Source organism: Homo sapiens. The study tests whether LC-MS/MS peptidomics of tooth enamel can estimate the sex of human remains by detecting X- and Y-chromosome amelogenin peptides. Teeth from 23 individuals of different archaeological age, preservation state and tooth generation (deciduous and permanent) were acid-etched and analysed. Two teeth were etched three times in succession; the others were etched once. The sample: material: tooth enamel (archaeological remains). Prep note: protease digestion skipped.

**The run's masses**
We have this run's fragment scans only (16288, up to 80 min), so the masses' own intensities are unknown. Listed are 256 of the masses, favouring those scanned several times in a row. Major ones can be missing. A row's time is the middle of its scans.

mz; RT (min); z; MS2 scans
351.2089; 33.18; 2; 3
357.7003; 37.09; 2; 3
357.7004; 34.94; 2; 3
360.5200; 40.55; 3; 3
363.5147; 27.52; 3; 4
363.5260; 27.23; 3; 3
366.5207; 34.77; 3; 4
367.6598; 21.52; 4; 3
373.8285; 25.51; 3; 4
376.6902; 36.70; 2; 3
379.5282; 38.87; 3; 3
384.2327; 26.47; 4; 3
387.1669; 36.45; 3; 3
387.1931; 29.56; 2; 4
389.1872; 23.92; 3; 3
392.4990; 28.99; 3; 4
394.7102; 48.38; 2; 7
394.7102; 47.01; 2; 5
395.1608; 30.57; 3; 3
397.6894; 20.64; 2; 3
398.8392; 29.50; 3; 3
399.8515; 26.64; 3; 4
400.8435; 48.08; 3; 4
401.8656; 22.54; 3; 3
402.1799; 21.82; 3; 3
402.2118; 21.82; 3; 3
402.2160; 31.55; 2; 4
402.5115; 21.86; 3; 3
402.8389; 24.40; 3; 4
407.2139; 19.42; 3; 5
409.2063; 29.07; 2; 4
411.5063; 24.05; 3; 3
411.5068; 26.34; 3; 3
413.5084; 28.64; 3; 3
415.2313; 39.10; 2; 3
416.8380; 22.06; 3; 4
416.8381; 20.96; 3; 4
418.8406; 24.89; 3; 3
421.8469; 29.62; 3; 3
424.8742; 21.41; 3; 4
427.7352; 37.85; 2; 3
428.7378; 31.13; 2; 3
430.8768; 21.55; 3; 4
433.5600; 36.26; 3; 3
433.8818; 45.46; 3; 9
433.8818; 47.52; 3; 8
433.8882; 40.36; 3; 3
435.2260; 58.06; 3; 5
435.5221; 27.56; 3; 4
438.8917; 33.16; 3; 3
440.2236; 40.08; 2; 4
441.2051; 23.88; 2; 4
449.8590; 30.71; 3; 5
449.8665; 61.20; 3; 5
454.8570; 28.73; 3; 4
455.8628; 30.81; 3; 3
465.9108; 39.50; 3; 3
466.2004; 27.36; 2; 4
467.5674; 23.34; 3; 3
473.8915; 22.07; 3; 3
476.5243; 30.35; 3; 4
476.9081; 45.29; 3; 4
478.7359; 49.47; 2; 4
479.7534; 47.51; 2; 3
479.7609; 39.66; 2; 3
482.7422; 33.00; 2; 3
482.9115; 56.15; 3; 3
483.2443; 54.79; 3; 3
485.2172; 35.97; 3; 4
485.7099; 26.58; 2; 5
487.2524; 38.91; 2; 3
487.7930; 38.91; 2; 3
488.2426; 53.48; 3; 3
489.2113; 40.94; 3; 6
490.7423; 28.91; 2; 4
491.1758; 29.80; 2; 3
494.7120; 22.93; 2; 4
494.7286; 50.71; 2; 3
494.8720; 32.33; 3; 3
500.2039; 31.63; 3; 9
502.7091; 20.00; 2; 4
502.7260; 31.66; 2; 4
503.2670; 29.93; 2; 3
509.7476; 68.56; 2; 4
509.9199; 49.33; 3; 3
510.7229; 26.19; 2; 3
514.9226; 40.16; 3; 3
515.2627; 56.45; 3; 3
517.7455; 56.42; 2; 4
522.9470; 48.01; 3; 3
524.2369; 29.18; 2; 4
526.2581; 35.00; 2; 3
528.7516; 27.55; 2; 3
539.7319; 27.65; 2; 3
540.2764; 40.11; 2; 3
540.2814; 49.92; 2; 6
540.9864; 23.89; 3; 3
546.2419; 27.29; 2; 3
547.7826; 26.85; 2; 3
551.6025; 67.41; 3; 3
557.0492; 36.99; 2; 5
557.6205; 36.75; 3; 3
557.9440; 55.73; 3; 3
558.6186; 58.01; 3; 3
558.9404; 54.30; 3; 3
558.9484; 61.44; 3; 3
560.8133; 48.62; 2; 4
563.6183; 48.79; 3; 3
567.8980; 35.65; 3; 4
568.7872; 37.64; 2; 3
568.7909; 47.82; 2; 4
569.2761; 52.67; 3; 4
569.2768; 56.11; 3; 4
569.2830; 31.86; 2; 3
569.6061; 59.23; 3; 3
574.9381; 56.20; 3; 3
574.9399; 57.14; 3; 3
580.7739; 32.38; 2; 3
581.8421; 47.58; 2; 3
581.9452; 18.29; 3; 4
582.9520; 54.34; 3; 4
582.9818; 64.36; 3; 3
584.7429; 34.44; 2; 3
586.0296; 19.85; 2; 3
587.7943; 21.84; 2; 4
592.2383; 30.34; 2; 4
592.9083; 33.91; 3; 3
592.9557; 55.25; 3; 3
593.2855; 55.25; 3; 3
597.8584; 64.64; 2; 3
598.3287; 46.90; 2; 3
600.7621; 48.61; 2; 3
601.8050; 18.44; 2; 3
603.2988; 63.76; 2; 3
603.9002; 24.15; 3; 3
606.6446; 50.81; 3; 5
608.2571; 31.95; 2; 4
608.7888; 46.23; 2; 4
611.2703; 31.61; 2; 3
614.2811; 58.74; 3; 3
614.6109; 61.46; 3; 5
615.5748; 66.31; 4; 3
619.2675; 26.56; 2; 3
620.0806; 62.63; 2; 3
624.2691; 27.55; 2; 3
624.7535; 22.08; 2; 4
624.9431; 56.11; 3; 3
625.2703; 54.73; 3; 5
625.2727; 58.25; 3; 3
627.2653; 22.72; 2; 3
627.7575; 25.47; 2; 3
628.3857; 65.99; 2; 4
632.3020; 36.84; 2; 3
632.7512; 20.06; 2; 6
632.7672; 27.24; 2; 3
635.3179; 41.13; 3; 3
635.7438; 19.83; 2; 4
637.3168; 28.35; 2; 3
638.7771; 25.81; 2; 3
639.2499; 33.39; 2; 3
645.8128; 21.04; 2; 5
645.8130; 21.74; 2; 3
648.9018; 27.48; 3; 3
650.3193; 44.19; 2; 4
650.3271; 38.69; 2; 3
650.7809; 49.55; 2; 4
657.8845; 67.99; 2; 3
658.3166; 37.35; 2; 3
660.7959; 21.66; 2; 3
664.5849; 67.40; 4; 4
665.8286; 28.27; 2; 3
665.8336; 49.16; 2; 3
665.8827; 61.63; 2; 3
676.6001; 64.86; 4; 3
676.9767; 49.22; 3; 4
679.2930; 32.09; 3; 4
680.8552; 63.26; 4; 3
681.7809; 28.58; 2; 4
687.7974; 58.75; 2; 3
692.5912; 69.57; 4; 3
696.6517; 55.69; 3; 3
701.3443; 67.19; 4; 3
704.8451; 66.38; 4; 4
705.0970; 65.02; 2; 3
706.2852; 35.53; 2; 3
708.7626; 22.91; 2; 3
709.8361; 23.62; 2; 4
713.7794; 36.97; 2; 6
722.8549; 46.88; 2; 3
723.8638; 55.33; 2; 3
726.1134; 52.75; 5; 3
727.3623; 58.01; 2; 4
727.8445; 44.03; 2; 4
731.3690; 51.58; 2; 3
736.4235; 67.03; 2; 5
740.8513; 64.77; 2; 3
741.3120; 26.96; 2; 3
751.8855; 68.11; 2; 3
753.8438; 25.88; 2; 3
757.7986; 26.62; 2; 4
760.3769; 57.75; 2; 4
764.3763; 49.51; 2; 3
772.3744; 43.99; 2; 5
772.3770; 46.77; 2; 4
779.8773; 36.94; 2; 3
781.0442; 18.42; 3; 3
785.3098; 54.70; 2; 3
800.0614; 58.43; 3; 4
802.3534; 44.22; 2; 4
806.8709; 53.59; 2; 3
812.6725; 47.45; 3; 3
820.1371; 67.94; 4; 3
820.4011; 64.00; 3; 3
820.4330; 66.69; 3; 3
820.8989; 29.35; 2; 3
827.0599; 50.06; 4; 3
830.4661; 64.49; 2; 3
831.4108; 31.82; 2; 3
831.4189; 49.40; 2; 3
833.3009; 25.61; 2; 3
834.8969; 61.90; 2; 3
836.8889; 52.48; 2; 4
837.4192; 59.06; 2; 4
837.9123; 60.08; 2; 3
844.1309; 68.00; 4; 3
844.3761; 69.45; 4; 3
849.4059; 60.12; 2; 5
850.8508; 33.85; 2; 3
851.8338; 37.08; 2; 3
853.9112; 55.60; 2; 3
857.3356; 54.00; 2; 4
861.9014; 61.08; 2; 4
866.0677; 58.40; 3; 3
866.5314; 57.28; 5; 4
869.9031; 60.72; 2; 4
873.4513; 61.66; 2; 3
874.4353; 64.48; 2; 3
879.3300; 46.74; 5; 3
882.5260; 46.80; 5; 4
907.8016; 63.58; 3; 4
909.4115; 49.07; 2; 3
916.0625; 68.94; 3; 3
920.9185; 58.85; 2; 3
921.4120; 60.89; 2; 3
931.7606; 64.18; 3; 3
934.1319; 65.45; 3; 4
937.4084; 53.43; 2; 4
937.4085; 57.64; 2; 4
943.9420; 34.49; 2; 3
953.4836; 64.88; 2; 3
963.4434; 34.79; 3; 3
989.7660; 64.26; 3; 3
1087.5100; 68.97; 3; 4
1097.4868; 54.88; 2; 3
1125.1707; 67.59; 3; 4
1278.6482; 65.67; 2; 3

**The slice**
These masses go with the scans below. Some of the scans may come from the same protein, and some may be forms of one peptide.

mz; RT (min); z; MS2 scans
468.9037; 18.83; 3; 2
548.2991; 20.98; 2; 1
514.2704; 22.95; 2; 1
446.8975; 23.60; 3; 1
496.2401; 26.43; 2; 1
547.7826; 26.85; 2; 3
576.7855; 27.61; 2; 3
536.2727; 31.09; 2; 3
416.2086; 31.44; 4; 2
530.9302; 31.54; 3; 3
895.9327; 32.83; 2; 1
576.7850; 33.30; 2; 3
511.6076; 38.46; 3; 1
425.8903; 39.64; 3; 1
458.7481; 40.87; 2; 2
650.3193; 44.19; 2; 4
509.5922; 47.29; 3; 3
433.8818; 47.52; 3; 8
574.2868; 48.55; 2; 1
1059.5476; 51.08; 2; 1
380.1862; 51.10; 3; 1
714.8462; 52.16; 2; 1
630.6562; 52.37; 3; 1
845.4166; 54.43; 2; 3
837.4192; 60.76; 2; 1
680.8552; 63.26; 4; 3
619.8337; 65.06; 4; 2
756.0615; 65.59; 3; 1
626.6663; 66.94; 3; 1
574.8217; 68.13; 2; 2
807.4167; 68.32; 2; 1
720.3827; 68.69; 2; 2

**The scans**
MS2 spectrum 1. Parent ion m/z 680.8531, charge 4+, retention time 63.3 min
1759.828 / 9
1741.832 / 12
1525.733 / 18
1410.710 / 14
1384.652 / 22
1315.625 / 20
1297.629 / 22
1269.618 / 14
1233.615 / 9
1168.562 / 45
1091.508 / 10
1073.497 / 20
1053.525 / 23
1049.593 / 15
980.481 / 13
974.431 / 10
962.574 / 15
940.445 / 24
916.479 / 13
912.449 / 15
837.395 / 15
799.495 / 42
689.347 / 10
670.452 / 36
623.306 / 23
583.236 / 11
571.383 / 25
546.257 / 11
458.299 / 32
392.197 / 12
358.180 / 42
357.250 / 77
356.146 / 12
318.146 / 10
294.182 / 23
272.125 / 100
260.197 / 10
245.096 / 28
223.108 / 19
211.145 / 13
Peptide candidates:
1) M[Oxidation]PLPPHPGHPGYINFSYEVLTPLK: 99%
Fragment assignments: 211.145 (internal PL) | 245.096 (b2) | 260.197 (y2) | 294.182 (b3-CH4SO) | 318.146 (internal PGY) | 357.250 (y3) | 358.180 (b3) | 458.299 (y4) | 571.383 (y5) | 623.306 (internal PPHPGH) | 670.452 (y6) | 689.347 (b6) | 799.495 (y7) | 916.479 (b9-CH4SO) | 980.481 (b9) | 1049.593 (y9) | 1233.615 (b12-CH4SO) | 1269.618 (a12) | 1297.629 (b12) | 1410.710 (b13) | 1741.832 (b16-NH3)

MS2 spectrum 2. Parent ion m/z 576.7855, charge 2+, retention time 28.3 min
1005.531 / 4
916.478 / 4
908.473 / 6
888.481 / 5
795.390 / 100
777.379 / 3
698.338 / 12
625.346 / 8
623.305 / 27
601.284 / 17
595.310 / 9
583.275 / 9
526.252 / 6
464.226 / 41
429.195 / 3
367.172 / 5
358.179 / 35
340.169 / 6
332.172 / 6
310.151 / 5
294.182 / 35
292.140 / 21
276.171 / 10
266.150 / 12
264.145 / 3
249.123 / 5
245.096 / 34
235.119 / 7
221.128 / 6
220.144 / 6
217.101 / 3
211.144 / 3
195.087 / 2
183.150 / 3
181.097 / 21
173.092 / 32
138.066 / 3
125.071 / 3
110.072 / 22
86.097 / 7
Peptide candidates:
1) M[Oxidation]PLPPHPGHPG: 99%
Fragment assignments: 86.097 (Imm-L/I) | 110.072 (Imm-H) | 173.092 (y2) | 181.097 (b2-CH4SO) | 183.150 (internal PL-CO) | 195.087 (internal GH) | 211.144 (internal PL) | 217.101 (a2) | 235.119 (internal PH) | 245.096 (b2) | 292.140 (y3-H2O) | 294.182 (b3-CH4SO) | 310.151 (y3) | 332.172 (internal PPH) | 340.169 (b3-H2O) | 358.179 (b3) | 367.172 (y4) | 464.226 (y5) | 526.252 (internal PHPGH) | 601.284 (y6) | 623.305 (internal PPHPGH) | 625.346 (b6-CH4SO) | 698.338 (y7) | 795.390 (y8) | 908.473 (y9) | 916.478 (b9-CH4SO) | 1005.531 (y10)

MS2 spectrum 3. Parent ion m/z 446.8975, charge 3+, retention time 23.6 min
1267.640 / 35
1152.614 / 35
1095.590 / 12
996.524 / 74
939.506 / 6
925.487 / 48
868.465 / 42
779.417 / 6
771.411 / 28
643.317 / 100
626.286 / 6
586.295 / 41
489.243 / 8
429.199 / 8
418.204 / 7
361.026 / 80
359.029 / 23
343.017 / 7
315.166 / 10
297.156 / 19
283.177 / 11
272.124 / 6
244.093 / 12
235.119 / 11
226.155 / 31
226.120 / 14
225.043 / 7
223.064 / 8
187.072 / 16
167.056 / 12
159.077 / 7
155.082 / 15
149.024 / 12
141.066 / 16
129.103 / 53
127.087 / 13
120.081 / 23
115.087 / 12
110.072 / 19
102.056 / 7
Peptide candidates:
1) ADGVAGPKGPAGERG: 99%
Fragment assignments: 102.056 (Imm-E) | 127.087 (internal GP-CO) | 155.082 (internal GP) | 159.077 (a2) | 187.072 (b2) | 226.120 (internal AGP) | 226.155 (internal PK) | 244.093 (b3) | 272.124 (internal DGV) | 283.177 (internal GPK) | 418.204 (y4) | 489.243 (y5) | 586.295 (y6) | 626.286 (y7-NH3) | 643.317 (y7) | 771.411 (y8) | 868.465 (y9) | 925.487 (y10) | 996.524 (y11) | 1095.590 (y12) | 1152.614 (y13) | 1267.640 (y14)

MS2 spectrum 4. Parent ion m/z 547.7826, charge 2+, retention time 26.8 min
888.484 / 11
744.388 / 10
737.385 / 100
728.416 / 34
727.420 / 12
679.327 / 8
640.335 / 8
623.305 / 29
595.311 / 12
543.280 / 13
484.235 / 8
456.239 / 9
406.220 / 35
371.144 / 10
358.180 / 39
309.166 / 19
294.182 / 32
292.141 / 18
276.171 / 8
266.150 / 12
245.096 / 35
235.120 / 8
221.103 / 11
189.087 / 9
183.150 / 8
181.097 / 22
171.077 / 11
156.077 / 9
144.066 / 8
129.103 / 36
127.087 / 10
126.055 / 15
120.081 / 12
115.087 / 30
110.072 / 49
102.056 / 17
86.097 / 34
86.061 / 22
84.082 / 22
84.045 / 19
Against scan 2, this peptide measures about 58.01 Da lighter. Recurring here: that scan's b2 and b3. Moved by the same mass: scan 2's y2 to 115.087 (y1 here), y4 to 309.166 (y3 here), y5 to 406.220 (y4 here), y6 to 543.280 (y5 here), y7 to 640.335 (y6 here).
Peptide candidates:
1) M[Oxidation]PLPPHPGHP-[Amidated]: 99%
Fragment assignments: 86.097 (Imm-L/I) | 110.072 (Imm-H) | 115.087 (y1) | 181.097 (b2-CH4SO) | 235.120 (internal PH) | 245.096 (b2) | 292.141 (internal HPG) | 294.182 (b3-CH4SO) | 309.166 (y3) | 358.180 (b3) | 406.220 (y4) | 543.280 (y5) | 623.305 (internal PPHPGH) | 640.335 (y6) | 737.385 (y7)

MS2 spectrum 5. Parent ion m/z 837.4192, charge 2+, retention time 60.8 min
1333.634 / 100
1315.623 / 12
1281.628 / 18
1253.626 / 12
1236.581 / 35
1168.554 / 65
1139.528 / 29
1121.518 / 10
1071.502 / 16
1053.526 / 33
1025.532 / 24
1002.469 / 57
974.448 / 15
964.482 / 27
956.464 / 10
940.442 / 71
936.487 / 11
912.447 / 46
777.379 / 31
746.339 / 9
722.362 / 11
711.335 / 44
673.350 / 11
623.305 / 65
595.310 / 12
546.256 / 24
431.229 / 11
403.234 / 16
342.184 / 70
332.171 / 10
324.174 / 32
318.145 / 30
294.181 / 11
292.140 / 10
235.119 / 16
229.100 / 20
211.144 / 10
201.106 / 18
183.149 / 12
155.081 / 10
Peptide candidates:
1) MPLPPHPGHPGYINF: 90%
Fragment assignments: 201.106 (a2) | 229.100 (b2) | 292.140 (internal HPG) | 318.145 (internal PGY) | 324.174 (b3-H2O) | 332.171 (internal PPH) | 342.184 (b3) | 431.229 (internal PGYI) | 623.305 (internal PPHPGH) | 673.350 (b6) | 936.487 (a9) | 964.482 (b9) | 1121.518 (y10-NH3) | 1253.626 (a12) | 1281.628 (b12) | 1315.623 (y12-NH3)

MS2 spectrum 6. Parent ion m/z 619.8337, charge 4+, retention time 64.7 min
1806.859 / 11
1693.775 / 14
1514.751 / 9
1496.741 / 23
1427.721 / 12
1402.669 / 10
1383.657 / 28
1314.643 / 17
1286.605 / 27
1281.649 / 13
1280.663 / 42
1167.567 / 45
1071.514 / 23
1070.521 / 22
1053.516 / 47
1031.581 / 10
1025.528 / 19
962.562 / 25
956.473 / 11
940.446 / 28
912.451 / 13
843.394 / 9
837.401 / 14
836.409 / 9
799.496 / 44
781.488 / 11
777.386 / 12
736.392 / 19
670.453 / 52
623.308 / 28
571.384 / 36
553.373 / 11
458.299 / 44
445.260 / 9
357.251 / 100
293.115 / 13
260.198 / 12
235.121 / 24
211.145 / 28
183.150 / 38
Relative to scan 1, this peptide measures about 244.08 Da lighter. Shared peaks include scan 1's y2, y3, y4, y5, y6 and y7. Shifted by that mass: that scan's b6 to 445.260 (b4 here), b9 to 736.392 (b7 here).
Peptide candidates:
1) LPPHPGHPGYINFSYEVLTPLK: 99%
Fragment assignments: 183.150 (a2) | 211.145 (b2) | 235.121 (internal PH) | 260.198 (y2) | 293.115 (internal YE) | 357.251 (y3) | 445.260 (b4) | 458.299 (y4) | 553.373 (y5-H2O) | 571.384 (y5) | 623.308 (internal PPHPGH) | 670.453 (y6) | 736.392 (b7) | 781.488 (y7-H2O) | 799.496 (y7) | 962.562 (y8) | 1031.581 (y9-H2O) | 1280.663 (b12) | 1427.721 (b13) | 1496.741 (b14-H2O) | 1514.751 (b14) | 1806.859 (b16)

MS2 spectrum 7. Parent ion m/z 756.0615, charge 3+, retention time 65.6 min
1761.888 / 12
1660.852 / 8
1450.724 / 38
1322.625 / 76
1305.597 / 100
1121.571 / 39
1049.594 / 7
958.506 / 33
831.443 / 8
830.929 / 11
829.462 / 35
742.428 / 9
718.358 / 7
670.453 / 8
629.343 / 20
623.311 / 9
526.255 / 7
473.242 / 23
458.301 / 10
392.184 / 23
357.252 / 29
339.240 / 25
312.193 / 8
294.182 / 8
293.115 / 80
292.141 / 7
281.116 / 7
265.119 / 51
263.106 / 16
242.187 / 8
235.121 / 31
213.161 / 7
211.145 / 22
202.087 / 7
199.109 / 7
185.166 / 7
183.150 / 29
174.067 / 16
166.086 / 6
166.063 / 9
Compared with scan 6, the neutral mass is about 210.14 Da lighter. The peaks in common include that scan's y3, y4 and y6. Moved by the same mass: scan 6's b4 to 235.121 (b2 here), b7 to 526.255 (b5 here).
Peptide candidates:
1) PHPGHPGYINFSYEVLTPLK: 90%
Fragment assignments: 235.121 (b2) | 242.187 (y2-H2O) | 339.240 (y3-H2O) | 357.252 (y3) | 458.301 (y4) | 526.255 (b5) | 623.311 (b6) | 670.453 (y6) | 1049.594 (y9)

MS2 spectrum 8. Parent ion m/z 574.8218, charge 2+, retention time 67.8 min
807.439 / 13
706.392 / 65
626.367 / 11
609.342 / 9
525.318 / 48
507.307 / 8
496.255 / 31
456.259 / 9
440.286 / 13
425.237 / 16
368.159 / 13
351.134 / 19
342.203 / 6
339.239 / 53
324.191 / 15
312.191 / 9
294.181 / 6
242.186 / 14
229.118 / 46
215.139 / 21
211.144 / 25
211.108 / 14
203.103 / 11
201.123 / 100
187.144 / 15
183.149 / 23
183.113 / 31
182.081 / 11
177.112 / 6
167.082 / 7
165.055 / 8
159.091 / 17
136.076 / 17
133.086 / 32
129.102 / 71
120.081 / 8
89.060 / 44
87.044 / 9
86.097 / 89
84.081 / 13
Peptide candidates:
1) EVLTPLKWY: 99%
Fragment assignments: 84.081 (Imm-K-NH3) | 86.097 (Imm-L/I) | 136.076 (Imm-Y) | 159.091 (Imm-W) | 182.081 (y1) | 183.149 (internal PL-CO) | 187.144 (internal LT-CO) | 201.123 (a2) | 211.108 (b2-H2O) | 211.144 (internal PL) | 215.139 (internal LT) | 229.118 (b2) | 242.186 (internal LK) | 294.181 (internal LTP-H2O) | 312.191 (internal LTP) | 324.191 (b3-H2O) | 339.239 (internal PLK) | 342.203 (b3) | 368.159 (y2) | 425.237 (b4-H2O) | 440.286 (internal TPLK) | 496.255 (y3) | 525.318 (internal PLKW) | 609.342 (y4) | 706.392 (y5) | 807.439 (y6)

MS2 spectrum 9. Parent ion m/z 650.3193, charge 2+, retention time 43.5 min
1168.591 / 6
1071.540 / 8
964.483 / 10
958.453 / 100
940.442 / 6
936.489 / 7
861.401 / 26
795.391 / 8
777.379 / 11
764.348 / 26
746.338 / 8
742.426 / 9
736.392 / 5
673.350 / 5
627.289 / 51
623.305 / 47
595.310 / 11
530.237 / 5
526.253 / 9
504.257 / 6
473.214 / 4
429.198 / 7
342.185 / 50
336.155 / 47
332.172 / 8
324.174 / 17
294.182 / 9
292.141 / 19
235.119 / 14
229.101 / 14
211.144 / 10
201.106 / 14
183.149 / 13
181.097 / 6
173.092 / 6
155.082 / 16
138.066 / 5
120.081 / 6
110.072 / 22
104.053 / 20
Relative to scan 5, this peptide measures about 374.20 Da lighter. Recurring here: scan 5's b2, b3, b6 and b9.
Peptide candidates:
1) MPLPPHPGHPGY: 99%
Fragment assignments: 104.053 (Imm-M) | 110.072 (Imm-H) | 155.082 (internal PG) | 183.149 (internal PL-CO) | 201.106 (a2) | 211.144 (internal PL) | 229.101 (b2) | 235.119 (internal PH) | 292.141 (internal HPG) | 324.174 (b3-H2O) | 332.172 (internal PPH) | 336.155 (y3) | 342.185 (b3) | 429.198 (internal HPGH) | 473.214 (y4) | 526.253 (internal PHPGH) | 530.237 (y5) | 623.305 (internal PPHPGH) | 627.289 (y6) | 673.350 (b6) | 764.348 (y7) | 861.401 (y8) | 936.489 (a9) | 958.453 (y9) | 964.483 (b9) | 1071.540 (y10) | 1168.591 (y11)

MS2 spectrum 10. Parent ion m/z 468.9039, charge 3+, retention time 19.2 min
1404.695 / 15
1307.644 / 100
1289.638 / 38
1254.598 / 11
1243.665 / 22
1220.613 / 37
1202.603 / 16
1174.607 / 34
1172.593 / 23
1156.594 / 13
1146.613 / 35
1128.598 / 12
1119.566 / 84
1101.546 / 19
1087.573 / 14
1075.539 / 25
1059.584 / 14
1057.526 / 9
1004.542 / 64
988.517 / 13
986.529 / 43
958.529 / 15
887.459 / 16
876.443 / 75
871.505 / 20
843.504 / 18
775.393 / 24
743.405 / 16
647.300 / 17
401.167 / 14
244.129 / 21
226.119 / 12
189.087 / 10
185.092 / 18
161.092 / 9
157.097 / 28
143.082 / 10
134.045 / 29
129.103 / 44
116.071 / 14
Peptide candidates:
1) PSTDKTKREEVD: 99%
Fragment assignments: 134.045 (y1) | 157.097 (a2) | 161.092 (internal ST-CO) | 185.092 (b2) | 189.087 (internal ST) | 244.129 (internal DK) | 401.167 (b4) | 647.300 (y5) | 775.393 (y6) | 876.443 (y7) | 986.529 (y8-H2O) | 1004.542 (y8) | 1101.546 (y9-H2O) | 1119.566 (y9) | 1172.593 (b10) | 1202.603 (y10-H2O) | 1220.613 (y10) | 1289.638 (y11-H2O) | 1307.644 (y11) | 1404.695 (prec)

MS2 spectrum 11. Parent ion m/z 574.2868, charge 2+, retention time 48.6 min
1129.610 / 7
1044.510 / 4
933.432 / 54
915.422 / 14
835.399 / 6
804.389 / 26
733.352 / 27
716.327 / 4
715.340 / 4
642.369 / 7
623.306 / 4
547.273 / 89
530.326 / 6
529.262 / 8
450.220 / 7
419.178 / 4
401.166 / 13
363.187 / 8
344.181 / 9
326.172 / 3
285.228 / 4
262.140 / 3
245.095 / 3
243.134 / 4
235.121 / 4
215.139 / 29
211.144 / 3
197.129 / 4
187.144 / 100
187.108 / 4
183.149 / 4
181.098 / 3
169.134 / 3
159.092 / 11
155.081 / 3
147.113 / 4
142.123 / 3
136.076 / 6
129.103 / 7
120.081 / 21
Peptide candidates:
1) TLEAWPSTDK: 99%
Fragment assignments: 129.103 (y1-H2O) | 147.113 (y1) | 159.092 (Imm-W) | 187.144 (a2) | 197.129 (b2-H2O) | 215.139 (b2) | 243.134 (internal LE) | 262.140 (y2) | 326.172 (b3-H2O) | 344.181 (b3) | 363.187 (y3) | 401.166 (internal PSTD) | 450.220 (y4) | 529.262 (y5-H2O) | 547.273 (y5) | 715.340 (y6-H2O) | 716.327 (y6-NH3) | 733.352 (y6) | 804.389 (y7) | 915.422 (y8-H2O) | 933.432 (y8)

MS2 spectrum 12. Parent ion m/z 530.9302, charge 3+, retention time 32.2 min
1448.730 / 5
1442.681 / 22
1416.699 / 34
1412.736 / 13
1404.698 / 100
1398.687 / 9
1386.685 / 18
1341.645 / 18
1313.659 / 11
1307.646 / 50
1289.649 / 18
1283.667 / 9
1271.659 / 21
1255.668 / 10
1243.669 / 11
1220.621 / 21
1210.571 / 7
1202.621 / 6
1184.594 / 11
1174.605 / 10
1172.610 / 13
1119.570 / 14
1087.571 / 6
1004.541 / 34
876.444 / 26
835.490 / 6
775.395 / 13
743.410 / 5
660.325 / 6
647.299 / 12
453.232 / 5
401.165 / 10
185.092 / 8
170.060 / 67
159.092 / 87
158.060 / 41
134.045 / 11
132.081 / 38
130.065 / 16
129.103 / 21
Compared with scan 10, this peptide measures about 186.08 Da heavier. The peaks in common include scan 10's y1, y5, y6, y7, y8, y9, y10 and y11.
Peptide candidates:
1) WPSTDKTKREEVD: 99%
Fragment assignments: 134.045 (y1) | 159.092 (Imm-W) | 185.092 (internal PS) | 401.165 (internal PSTD) | 647.299 (y5) | 775.395 (y6) | 876.444 (y7) | 1004.541 (y8) | 1119.570 (y9) | 1220.621 (y10) | 1289.649 (y11-H2O) | 1307.646 (y11) | 1341.645 (b11-NH3) | 1386.685 (y12-H2O) | 1404.698 (y12)

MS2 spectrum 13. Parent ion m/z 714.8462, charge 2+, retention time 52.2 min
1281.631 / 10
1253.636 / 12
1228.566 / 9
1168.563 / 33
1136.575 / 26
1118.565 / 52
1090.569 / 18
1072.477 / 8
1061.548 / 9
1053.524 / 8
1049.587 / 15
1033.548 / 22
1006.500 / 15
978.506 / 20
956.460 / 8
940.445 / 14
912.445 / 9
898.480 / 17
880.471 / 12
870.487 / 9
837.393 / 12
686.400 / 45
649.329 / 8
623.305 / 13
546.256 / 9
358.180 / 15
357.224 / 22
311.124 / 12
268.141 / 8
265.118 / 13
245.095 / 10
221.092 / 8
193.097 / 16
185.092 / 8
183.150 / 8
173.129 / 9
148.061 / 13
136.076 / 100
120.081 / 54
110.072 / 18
Peptide candidates:
1) SIRPPYPSYGYE: 99%
Fragment assignments: 136.076 (Imm-Y) | 148.061 (y1) | 173.129 (a2) | 311.124 (y2) | 357.224 (b3) | 358.180 (internal PPY) | 870.487 (a8) | 880.471 (b8-H2O) | 898.480 (b8) | 1033.548 (a9) | 1061.548 (b9) | 1090.569 (a10) | 1118.565 (b10) | 1228.566 (y10) | 1253.636 (a11) | 1281.631 (b11)

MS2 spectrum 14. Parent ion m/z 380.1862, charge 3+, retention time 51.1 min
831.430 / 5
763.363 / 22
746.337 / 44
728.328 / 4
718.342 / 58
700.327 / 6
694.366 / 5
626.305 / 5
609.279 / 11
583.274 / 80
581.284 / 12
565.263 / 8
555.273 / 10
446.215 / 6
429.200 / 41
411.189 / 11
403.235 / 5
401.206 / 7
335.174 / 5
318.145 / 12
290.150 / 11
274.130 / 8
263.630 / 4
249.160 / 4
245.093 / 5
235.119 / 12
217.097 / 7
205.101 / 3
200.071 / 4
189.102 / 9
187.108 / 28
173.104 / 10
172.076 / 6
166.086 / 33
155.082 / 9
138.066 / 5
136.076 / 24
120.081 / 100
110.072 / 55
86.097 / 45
Peptide candidates:
1) HPGHPGYINF: 99%
Fragment assignments: 86.097 (Imm-L/I) | 110.072 (Imm-H) | 120.081 (Imm-F) | 136.076 (Imm-Y) | 155.082 (internal PG) | 166.086 (y1) | 235.119 (b2) | 263.630 (b5++) | 274.130 (b3-H2O) | 318.145 (internal PGY) | 401.206 (a4) | 411.189 (b4-H2O) | 429.200 (b4) | 446.215 (internal PGHPG) | 565.263 (b6-H2O) | 583.274 (b6) | 609.279 (internal PGHPGY) | 718.342 (a7) | 728.328 (b7-H2O) | 746.337 (b7)

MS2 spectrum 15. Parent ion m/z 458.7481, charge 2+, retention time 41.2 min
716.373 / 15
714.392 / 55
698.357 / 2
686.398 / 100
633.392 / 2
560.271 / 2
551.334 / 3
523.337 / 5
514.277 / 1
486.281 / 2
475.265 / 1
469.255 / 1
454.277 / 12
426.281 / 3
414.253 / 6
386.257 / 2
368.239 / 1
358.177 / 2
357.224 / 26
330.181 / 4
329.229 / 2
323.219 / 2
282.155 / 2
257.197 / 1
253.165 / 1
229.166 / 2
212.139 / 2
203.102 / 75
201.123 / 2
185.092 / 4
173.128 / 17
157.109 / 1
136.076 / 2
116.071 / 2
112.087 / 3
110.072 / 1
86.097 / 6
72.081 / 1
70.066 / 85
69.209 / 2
Peptide candidates:
1) SIRPPYPS: 98%
Fragment assignments: 70.066 (Imm-P) | 86.097 (Imm-L/I) | 112.087 (Imm-R-NH3) | 136.076 (Imm-Y) | 173.128 (a2) | 185.092 (y2-H2O) | 201.123 (b2) | 203.102 (y2) | 329.229 (a3) | 357.224 (b3) | 358.177 (internal PPY) | 426.281 (a4) | 454.277 (b4) | 514.277 (internal RPPY) | 523.337 (a5) | 551.334 (b5) | 560.271 (y5) | 686.398 (a6) | 698.357 (y6-H2O) | 714.392 (b6) | 716.373 (y6)

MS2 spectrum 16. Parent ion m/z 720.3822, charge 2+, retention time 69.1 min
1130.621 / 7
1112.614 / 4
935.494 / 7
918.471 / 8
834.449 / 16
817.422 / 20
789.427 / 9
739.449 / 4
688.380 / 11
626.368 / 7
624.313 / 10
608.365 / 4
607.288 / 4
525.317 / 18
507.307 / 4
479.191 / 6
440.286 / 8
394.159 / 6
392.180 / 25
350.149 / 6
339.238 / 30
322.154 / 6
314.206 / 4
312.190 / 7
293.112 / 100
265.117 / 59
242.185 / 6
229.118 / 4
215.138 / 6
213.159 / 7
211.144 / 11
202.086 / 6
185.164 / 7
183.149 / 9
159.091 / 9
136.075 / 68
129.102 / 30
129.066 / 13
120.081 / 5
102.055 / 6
Peptide candidates:
1) YEVLTPLKWYQ: 99%
Fragment assignments: 102.055 (Imm-E) | 129.066 (y1-H2O) | 136.075 (Imm-Y) | 159.091 (Imm-W) | 183.149 (internal PL-CO) | 185.164 (internal VL-CO) | 211.144 (internal PL) | 213.159 (internal VL) | 215.138 (internal LT) | 229.118 (internal EV) | 242.185 (internal LK) | 265.117 (a2) | 293.112 (b2) | 312.190 (internal LTP) | 314.206 (internal VLT) | 322.154 (internal WY-CO) | 339.238 (internal PLK) | 350.149 (internal WY) | 392.180 (b3) | 440.286 (internal TPLK) | 479.191 (y3-NH3) | 525.317 (internal PLKW) | 607.288 (y4-NH3) | 624.313 (y4) | 688.380 (internal PLKWY) | 817.422 (y6-NH3) | 834.449 (y6) | 918.471 (y7-NH3) | 935.494 (y7) | 1112.614 (b9-H2O) | 1130.621 (b9)

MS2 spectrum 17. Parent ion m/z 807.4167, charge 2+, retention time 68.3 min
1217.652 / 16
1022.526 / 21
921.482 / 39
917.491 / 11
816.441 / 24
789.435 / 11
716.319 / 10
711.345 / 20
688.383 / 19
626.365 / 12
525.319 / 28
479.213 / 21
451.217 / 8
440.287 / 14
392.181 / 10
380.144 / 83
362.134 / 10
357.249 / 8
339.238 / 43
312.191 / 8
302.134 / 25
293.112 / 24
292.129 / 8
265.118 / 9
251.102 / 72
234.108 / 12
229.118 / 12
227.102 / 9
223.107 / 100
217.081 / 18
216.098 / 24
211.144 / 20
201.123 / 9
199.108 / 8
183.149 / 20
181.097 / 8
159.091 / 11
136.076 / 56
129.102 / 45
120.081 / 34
Peptide candidates:
1) SYEVLTPLKWYQS: 99%
Fragment assignments: 136.076 (Imm-Y) | 159.091 (Imm-W) | 181.097 (internal TP-H2O) | 183.149 (internal PL-CO) | 199.108 (internal TP) | 201.123 (internal EV-CO) | 211.144 (internal PL) | 216.098 (y2-H2O) | 217.081 (y2-NH3) | 223.107 (a2) | 229.118 (internal EV) | 234.108 (y2) | 251.102 (b2) | 265.118 (internal YE-CO) | 292.129 (internal YQ) | 293.112 (internal YE) | 312.191 (internal LTP) | 339.238 (internal PLK) | 362.134 (b3-H2O) | 380.144 (b3) | 392.181 (internal YEV) | 440.287 (internal TPLK) | 451.217 (a4) | 479.213 (b4) | 525.319 (internal PLKW) | 688.383 (internal PLKWY) | 711.345 (y5) | 816.441 (internal PLKWYQ) | 921.482 (y7) | 1022.526 (y8) | 1217.652 (b10)

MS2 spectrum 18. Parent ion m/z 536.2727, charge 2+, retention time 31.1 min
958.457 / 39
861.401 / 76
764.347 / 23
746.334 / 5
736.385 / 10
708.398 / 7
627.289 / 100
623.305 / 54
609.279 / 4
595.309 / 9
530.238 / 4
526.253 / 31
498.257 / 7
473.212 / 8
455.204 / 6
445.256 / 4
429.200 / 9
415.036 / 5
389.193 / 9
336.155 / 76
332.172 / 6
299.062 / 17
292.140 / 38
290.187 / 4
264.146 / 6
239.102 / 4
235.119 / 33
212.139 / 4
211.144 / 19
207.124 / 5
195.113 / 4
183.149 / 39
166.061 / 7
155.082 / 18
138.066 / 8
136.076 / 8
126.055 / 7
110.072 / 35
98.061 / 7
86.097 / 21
Relative to scan 9, this peptide measures about 228.09 Da lighter. The peaks in common include that scan's y3, y4, y5, y6, y7, y8 and y9. Shifted by that mass: that scan's b6 to 445.256 (b4 here), b9 to 736.385 (b7 here).
Peptide candidates:
1) LPPHPGHPGY: 99%
Fragment assignments: 86.097 (Imm-L/I) | 110.072 (Imm-H) | 136.076 (Imm-Y) | 155.082 (internal PG) | 183.149 (a2) | 195.113 (internal PP) | 207.124 (internal PH-CO) | 211.144 (b2) | 235.119 (internal PH) | 239.102 (y2) | 290.187 (b3-H2O) | 292.140 (internal HPG) | 332.172 (internal PPH) | 336.155 (y3) | 389.193 (internal PHPG) | 429.200 (internal HPGH) | 445.256 (b4) | 455.204 (y4-H2O) | 473.212 (y4) | 526.253 (internal PHPGH) | 530.238 (y5) | 623.305 (internal PPHPGH) | 627.289 (y6) | 708.398 (a7) | 736.385 (b7) | 764.347 (y7) | 861.401 (y8) | 958.457 (y9)

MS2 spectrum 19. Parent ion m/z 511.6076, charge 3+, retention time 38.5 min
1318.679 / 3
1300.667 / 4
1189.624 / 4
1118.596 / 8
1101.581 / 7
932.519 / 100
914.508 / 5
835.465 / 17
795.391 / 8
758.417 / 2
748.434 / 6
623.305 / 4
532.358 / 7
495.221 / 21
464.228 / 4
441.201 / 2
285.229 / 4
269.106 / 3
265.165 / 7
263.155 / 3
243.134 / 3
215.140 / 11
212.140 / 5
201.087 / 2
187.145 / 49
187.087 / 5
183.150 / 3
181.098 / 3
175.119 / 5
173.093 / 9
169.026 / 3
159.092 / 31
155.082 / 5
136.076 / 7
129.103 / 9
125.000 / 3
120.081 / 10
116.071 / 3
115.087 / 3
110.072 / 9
Against scan 11, the neutral mass is about 385.24 Da heavier. Shared peaks include scan 11's b2. Moved by the same mass: that scan's y1 to 532.358 (y4 here), y3 to 748.434 (y6 here), y4 to 835.465 (y7 here), y5 to 932.519 (y8 here), y6 to 1118.596 (y9 here).
Peptide candidates:
1) TLEAWPSTDKTKR: 99%
Fragment assignments: 159.092 (Imm-W) | 173.093 (internal EA-CO) | 175.119 (y1) | 187.145 (a2) | 201.087 (internal EA) | 215.140 (b2) | 243.134 (internal LE) | 532.358 (y4) | 748.434 (y6) | 835.465 (y7) | 914.508 (y8-H2O) | 932.519 (y8) | 1101.581 (y9-NH3) | 1118.596 (y9) | 1300.667 (y11-H2O) | 1318.679 (y11)

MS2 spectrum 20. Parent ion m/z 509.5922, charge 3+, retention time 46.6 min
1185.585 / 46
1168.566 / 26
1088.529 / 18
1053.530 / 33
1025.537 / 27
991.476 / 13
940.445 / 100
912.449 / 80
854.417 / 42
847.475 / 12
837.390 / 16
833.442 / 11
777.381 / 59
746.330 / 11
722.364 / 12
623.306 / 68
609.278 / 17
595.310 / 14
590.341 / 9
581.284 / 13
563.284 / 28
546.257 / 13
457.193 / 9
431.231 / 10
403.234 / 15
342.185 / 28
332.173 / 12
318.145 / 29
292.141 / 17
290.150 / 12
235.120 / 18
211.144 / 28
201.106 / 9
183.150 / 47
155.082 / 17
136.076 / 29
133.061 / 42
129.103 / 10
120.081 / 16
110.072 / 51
Compared with scan 9, the neutral mass is about 227.13 Da heavier. Shared peaks include that scan's b3. Moved by the same mass: that scan's y3 to 563.284 (y5 here), y6 to 854.417 (y8 here), y7 to 991.476 (y9 here), y8 to 1088.529 (y10 here), y9 to 1185.585 (y11 here).
Peptide candidates:
1) MPLPPHPGHPGYIN: 90%
Fragment assignments: 110.072 (Imm-H) | 133.061 (y1) | 136.076 (Imm-Y) | 201.106 (a2) | 292.141 (internal HPG) | 318.145 (internal PGY) | 332.173 (internal PPH) | 342.185 (b3) | 431.231 (internal PGYI) | 546.257 (y5-NH3) | 563.284 (y5) | 609.278 (internal PGHPGY) | 623.306 (internal PPHPGH) | 837.390 (y8-NH3) | 854.417 (y8) | 991.476 (y9) | 1088.529 (y10) | 1168.566 (y11-NH3) | 1185.585 (y11)

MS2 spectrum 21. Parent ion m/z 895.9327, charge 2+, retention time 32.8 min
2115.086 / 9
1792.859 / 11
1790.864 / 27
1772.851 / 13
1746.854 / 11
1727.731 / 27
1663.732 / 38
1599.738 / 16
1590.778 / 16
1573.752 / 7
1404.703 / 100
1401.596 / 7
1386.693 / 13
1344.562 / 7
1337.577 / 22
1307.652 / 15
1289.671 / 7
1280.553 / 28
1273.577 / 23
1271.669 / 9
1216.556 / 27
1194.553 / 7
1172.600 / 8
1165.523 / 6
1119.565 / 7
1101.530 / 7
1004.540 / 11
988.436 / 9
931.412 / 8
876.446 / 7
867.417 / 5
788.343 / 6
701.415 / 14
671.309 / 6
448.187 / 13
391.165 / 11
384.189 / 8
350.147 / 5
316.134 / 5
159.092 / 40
Compared with scan 12, this peptide measures about 200.08 Da heavier. Recurring here: that scan's y7, y8, y9, y11 and y12.
Peptide candidates:
1) EAWPSTDKTKREEVD: 90%
Fragment assignments: 159.092 (Imm-W) | 876.446 (y7) | 1004.540 (y8) | 1119.565 (y9) | 1307.652 (y11) | 1386.693 (y12-H2O) | 1404.703 (y12) | 1573.752 (y13-NH3) | 1590.778 (y13) | 1790.864 (prec)

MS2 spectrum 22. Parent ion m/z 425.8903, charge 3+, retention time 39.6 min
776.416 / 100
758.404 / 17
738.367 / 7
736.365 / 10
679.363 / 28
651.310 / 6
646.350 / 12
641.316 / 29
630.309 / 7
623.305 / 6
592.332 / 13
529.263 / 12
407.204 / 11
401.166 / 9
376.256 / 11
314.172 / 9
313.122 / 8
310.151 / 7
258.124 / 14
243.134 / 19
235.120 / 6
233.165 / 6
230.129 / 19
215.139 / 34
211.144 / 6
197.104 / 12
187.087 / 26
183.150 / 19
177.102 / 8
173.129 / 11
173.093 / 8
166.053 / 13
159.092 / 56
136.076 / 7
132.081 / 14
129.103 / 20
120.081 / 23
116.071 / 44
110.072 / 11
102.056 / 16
Peptide candidates:
1) LEAWPSTDKTK: 99%
Fragment assignments: 102.056 (Imm-E) | 116.071 (y2-NH3++) | 129.103 (y1-H2O) | 159.092 (Imm-W) | 215.139 (a2) | 230.129 (internal AW-CO) | 243.134 (b2) | 258.124 (internal AW) | 314.172 (b3) | 376.256 (y3) | 401.166 (internal PSTD) | 529.263 (internal PSTDK) | 592.332 (y5) | 630.309 (internal PSTDKT) | 679.363 (y6) | 758.404 (y7-H2O) | 776.416 (y7)

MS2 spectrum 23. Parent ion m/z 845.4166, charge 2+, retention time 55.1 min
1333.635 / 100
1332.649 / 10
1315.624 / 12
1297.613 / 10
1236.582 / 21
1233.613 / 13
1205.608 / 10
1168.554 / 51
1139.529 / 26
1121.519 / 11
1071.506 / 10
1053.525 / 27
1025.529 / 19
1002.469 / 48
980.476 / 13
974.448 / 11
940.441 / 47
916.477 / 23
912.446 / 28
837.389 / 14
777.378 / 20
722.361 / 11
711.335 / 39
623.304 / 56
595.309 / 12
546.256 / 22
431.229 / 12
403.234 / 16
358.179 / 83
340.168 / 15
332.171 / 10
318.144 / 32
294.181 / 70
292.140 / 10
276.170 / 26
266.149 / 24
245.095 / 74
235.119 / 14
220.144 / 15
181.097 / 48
Against scan 5, this peptide measures about 15.99 Da heavier. Shifted by that mass: scan 5's b2 to 245.095, b3 to 358.179, b9 to 980.476, b12 to 1297.613.
Peptide candidates:
1) M[Oxidation]PLPPHPGHPGYINF: 90%
Fragment assignments: 181.097 (b2-CH4SO) | 245.095 (b2) | 292.140 (internal HPG) | 294.181 (b3-CH4SO) | 318.144 (internal PGY) | 332.171 (internal PPH) | 340.168 (b3-H2O) | 358.179 (b3) | 431.229 (internal PGYI) | 623.304 (internal PPHPGH) | 916.477 (b9-CH4SO) | 980.476 (b9) | 1121.519 (y10-NH3) | 1233.613 (b12-CH4SO) | 1297.613 (b12) | 1315.624 (y12-NH3) | 1332.649 (y12)

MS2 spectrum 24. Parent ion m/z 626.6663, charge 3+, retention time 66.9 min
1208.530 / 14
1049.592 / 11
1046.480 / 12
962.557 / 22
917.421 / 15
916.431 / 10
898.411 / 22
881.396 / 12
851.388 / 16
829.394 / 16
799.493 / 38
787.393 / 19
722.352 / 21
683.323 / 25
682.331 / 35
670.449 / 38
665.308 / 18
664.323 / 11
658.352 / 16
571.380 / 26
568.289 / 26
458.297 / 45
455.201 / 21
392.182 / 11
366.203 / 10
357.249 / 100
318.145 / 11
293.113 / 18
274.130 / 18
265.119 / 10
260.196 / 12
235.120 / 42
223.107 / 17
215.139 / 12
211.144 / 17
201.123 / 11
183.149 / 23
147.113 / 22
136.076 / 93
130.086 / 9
Against scan 7, this peptide measures about 388.19 Da lighter. Shared peaks include scan 7's y3, y4, y6 and y9. Shifted by that mass: that scan's b6 to 235.120 (b2 here).
Peptide candidates:
1) HPGYINFSYEVLTPLK: 99%
Fragment assignments: 130.086 (y1-NH3) | 136.076 (Imm-Y) | 147.113 (y1) | 183.149 (internal PL-CO) | 211.144 (internal PL) | 215.139 (internal LT) | 235.120 (b2) | 260.196 (y2) | 265.119 (internal YE-CO) | 274.130 (b3-H2O) | 293.113 (internal YE) | 318.145 (internal PGY) | 357.249 (y3) | 392.182 (internal YEV) | 455.201 (b4) | 458.297 (y4) | 568.289 (b5) | 571.380 (y5) | 664.323 (b6-H2O) | 665.308 (b6-NH3) | 670.449 (y6) | 682.331 (b6) | 799.493 (y7) | 829.394 (b7) | 898.411 (b8-H2O) | 916.431 (b8) | 962.557 (y8) | 1049.592 (y9) | 1208.530 (b10)

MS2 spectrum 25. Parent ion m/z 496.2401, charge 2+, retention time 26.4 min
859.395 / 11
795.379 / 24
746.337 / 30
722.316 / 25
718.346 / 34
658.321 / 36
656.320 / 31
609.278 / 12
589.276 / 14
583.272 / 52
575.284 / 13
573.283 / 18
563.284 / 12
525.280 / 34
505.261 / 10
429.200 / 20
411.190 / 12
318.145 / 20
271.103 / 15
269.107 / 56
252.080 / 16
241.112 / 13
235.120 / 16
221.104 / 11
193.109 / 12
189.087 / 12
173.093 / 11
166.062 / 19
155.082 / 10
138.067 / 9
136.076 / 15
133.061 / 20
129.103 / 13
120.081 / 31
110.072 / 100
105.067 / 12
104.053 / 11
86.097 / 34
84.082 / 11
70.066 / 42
Relative to scan 14, the neutral mass is about 147.07 Da lighter. Recurring here: scan 14's b2, b4, b6 and b7.
Peptide candidates:
1) HPGHPGYIN: 98%
Fragment assignments: 70.066 (Imm-P) | 86.097 (Imm-L/I) | 110.072 (Imm-H) | 133.061 (y1) | 136.076 (Imm-Y) | 235.120 (b2) | 318.145 (internal PGY) | 411.190 (b4-H2O) | 429.200 (b4) | 563.284 (y5) | 583.272 (b6) | 609.278 (internal PGHPGY) | 718.346 (a7) | 746.337 (b7)

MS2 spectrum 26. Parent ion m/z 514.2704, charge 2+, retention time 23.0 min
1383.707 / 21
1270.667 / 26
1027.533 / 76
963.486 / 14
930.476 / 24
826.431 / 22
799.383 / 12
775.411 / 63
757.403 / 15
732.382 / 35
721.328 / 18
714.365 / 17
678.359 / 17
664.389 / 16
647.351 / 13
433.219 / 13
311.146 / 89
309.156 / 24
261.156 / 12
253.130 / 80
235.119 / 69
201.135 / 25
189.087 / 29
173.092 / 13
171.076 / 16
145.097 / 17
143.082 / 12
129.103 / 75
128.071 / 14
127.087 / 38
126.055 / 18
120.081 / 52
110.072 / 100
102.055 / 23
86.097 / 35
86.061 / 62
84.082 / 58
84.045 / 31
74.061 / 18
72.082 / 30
Peptide candidates:
1) PPTHTLQPH: 99%
Fragment assignments: 74.061 (Imm-T) | 84.045 (Imm-Q-NH3) | 86.097 (Imm-L/I) | 110.072 (Imm-H) | 235.119 (y2-H2O) | 253.130 (y2) | 433.219 (b4) | 647.351 (b6) | 678.359 (internal PTHTLQ) | 714.365 (y6-H2O) | 732.382 (y6) | 757.403 (b7-H2O) | 775.411 (b7) | 930.476 (y8) | 1027.533 (prec)

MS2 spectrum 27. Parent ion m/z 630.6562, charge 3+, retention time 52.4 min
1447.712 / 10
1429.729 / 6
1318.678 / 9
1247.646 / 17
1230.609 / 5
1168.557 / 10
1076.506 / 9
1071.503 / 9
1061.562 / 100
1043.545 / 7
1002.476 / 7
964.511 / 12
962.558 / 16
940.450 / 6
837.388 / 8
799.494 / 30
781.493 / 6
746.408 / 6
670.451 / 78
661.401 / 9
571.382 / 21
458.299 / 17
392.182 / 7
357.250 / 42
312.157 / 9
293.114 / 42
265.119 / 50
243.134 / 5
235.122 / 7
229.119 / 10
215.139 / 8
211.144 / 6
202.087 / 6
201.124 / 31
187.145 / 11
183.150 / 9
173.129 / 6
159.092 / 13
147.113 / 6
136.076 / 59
Peptide candidates:
1) DLTLEAWPSTDKTKRE: 90%
Fragment assignments: 159.092 (Imm-W) | 201.124 (a2) | 229.119 (b2) | 312.157 (b3-H2O) | 661.401 (y5) | 964.511 (y8) | 1043.545 (y9-H2O) | 1061.562 (y9) | 1230.609 (y10-NH3) | 1247.646 (y10) | 1318.678 (y11) | 1447.712 (y12)

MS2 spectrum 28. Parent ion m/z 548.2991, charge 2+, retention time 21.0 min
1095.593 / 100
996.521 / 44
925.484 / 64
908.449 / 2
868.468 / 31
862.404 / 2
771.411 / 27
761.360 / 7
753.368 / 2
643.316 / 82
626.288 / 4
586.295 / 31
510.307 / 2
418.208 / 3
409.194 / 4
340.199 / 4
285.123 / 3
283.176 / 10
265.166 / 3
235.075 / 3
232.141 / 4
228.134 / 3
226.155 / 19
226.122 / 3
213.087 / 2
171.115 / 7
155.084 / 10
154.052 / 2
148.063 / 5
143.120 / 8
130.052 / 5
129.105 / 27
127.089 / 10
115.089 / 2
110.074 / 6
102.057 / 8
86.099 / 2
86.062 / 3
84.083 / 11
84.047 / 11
Relative to scan 3, the neutral mass is about 243.09 Da lighter. The peaks in common include that scan's y4, y6, y7, y8, y9, y10 and y11.
Peptide candidates:
1) VAGPKGPAGERG: 99%
Fragment assignments: 143.120 (a2) | 171.115 (b2) | 226.155 (internal PK) | 228.134 (b3) | 232.141 (y2) | 283.176 (internal GPK) | 340.199 (internal GPKG) | 418.208 (y4) | 510.307 (b6) | 586.295 (y6) | 626.288 (y7-NH3) | 643.316 (y7) | 771.411 (y8) | 868.468 (y9) | 925.484 (y10) | 996.521 (y11) | 1095.593 (prec)

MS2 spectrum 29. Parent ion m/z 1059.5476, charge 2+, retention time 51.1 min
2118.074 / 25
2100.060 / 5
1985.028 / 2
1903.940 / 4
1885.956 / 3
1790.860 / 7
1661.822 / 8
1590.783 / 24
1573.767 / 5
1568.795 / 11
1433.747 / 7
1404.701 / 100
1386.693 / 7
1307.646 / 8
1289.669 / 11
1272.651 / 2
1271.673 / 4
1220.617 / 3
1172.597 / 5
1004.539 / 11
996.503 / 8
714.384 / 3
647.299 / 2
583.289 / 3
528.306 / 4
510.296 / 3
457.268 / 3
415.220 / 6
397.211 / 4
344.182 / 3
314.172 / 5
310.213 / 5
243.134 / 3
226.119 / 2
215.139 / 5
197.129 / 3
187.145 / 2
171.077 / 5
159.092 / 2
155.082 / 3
Against scan 21, this peptide measures about 327.23 Da heavier. Recurring here: that scan's y8, y11, y12 and y13.
Peptide candidates:
1) LTLEAWPSTDKTKREEVD: 90%
Fragment assignments: 159.092 (Imm-W) | 187.145 (a2) | 197.129 (b2-H2O) | 215.139 (b2) | 243.134 (internal LE) | 310.213 (b3-H2O) | 314.172 (internal LEA) | 344.182 (internal TLE) | 415.220 (internal TLEA) | 457.268 (b4) | 510.296 (b5-H2O) | 528.306 (b5) | 647.299 (y5) | 714.384 (b6) | 1004.539 (y8) | 1220.617 (y10) | 1307.646 (y11) | 1386.693 (y12-H2O) | 1404.701 (y12) | 1573.767 (y13-NH3) | 1590.783 (y13) | 1661.822 (y14) | 1790.860 (y15) | 1885.956 (b16) | 1903.940 (y16) | 1985.028 (b17) | 2118.074 (prec)

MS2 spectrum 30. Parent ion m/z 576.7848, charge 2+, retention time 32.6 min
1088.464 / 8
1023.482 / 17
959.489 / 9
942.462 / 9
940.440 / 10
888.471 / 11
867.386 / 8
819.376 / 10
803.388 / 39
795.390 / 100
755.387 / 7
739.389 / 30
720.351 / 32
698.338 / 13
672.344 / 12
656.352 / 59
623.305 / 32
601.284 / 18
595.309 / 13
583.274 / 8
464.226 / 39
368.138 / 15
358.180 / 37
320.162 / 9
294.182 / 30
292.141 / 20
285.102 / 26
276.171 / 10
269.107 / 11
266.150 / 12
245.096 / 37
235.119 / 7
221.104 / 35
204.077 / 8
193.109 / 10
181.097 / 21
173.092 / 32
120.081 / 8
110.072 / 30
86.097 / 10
Same precursor as scan 2, but 4 min later. Recurring here: scan 2's b2, b3, y2, y5, y6, y7 and y8.
Peptide candidates:
1) M[Oxidation]PLPPHPGHPG: 99%
Fragment assignments: 86.097 (Imm-L/I) | 110.072 (Imm-H) | 173.092 (y2) | 181.097 (b2-CH4SO) | 245.096 (b2) | 292.141 (y3-H2O) | 294.182 (b3-CH4SO) | 358.180 (b3) | 464.226 (y5) | 601.284 (y6) | 623.305 (internal PPHPGH) | 698.338 (y7) | 795.390 (y8)

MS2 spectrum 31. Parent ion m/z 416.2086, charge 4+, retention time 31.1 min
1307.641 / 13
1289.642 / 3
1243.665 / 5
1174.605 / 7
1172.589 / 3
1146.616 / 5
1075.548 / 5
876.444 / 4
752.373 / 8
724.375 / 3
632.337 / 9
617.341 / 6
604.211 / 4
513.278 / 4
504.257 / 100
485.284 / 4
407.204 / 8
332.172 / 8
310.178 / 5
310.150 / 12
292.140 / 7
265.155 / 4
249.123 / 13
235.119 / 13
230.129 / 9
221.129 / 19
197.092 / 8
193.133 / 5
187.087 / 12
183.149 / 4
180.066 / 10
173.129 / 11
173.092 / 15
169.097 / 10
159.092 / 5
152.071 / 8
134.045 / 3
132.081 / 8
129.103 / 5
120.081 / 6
Against scan 12, this peptide measures about 71.04 Da heavier. Recurring here: scan 12's y1, y7 and y11.
Peptide candidates:
1) AWPSTDKTKREEVD: 60%
2) none of these: 40%
Fragment assignments: 134.045 (y1) | 159.092 (Imm-W) | 230.129 (a2) | 876.444 (y7) | 1289.642 (y11-H2O) | 1307.641 (y11)

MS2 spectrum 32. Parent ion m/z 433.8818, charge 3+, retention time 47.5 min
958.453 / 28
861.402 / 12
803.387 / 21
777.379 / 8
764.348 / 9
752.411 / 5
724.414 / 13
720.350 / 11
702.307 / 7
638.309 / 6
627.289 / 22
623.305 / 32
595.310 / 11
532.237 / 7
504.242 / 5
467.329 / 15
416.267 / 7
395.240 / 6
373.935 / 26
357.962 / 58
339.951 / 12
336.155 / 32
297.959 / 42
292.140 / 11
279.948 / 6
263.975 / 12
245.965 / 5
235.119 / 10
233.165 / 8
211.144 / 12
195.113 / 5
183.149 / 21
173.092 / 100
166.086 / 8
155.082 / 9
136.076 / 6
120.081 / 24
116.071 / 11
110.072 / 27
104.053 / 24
The same neutral mass as scan 9, in a different charge state, but 4 min later. Recurring here: scan 9's y3, y6, y7, y8 and y9.
Peptide candidates:
1) MPLPPHPGHPGY: 90%
Fragment assignments: 104.053 (Imm-M) | 110.072 (Imm-H) | 136.076 (Imm-Y) | 292.140 (internal HPG) | 336.155 (y3) | 623.305 (internal PPHPGH) | 627.289 (y6) | 764.348 (y7) | 861.402 (y8) | 958.453 (y9)

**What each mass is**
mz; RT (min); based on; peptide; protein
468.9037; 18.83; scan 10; PSTDKTKREEVD; AMELX
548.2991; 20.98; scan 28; VAGPKGPAGERG; COL1A1
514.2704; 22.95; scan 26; PPTHTLQPH; AMELX
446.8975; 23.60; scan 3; ADGVAGPKGPAGERG; COL1A1
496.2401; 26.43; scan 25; HPGHPGYIN; AMELX (or a close relative)
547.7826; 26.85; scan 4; M[Oxidation]PLPPHPGHP-[Amidated]; AMELX (or a close relative)
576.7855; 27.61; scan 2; M[Oxidation]PLPPHPGHPG; AMELX (or a close relative)
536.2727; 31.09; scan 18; LPPHPGHPGY; AMELX (or a close relative)
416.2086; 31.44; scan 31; AWPSTDKTKREEVD (uncertain); AMELX, if the peptide is right
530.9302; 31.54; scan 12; WPSTDKTKREEVD; AMELX
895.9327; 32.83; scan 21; EAWPSTDKTKREEVD; AMELX
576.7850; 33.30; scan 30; M[Oxidation]PLPPHPGHPG; AMELX (or a close relative)
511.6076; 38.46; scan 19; TLEAWPSTDKTKR; AMELX
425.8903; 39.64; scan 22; LEAWPSTDKTK; AMELX
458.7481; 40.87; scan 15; SIRPPYPS; AMELX
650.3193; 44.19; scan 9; MPLPPHPGHPGY; AMELX (or a close relative)
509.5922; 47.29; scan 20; MPLPPHPGHPGYIN; AMELX (or a close relative)
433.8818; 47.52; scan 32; MPLPPHPGHPGY; AMELX (or a close relative)
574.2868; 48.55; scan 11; TLEAWPSTDK; AMELX
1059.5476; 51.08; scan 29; LTLEAWPSTDKTKREEVD; AMELX
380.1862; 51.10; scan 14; HPGHPGYINF; AMELX (or a close relative)
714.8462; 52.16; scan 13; SIRPPYPSYGYE; AMELX
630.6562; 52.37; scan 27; DLTLEAWPSTDKTKRE; AMELX
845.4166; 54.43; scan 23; M[Oxidation]PLPPHPGHPGYINF; AMELX (or a close relative)
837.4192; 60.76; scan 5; MPLPPHPGHPGYINF; AMELX (or a close relative)
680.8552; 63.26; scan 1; M[Oxidation]PLPPHPGHPGYINFSYEVLTPLK; AMELX
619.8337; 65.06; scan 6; LPPHPGHPGYINFSYEVLTPLK; AMELX
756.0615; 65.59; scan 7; PHPGHPGYINFSYEVLTPLK; AMELX
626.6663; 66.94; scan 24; HPGYINFSYEVLTPLK; AMELX
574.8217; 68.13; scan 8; EVLTPLKWY; AMELX
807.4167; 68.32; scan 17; SYEVLTPLKWYQS; AMELX
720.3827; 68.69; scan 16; YEVLTPLKWYQ; AMELX

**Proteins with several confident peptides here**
- Scans 1, 2, 4, 5, 6, 7, 8, 9, 10, 11, 12, 13, 14, 15, 16, 17, 18, 19, 20, 21, 22, 23, 24, 25, 26, 27, 29, 30 and 32: 26 peptides of Amelogenin, X isoform (AMELX, Q99217). These scans cover residues 17-55, 74-82 and 173-191 of its 191 residues. 8 of the peptides could also come from a close relative. Scan 31 may belong here too.
- Scans 3 and 28: 2 peptides of Collagen alpha-1(I) chain (COL1A1, P02452). These scans cover residues 498-512 of its 1464 residues.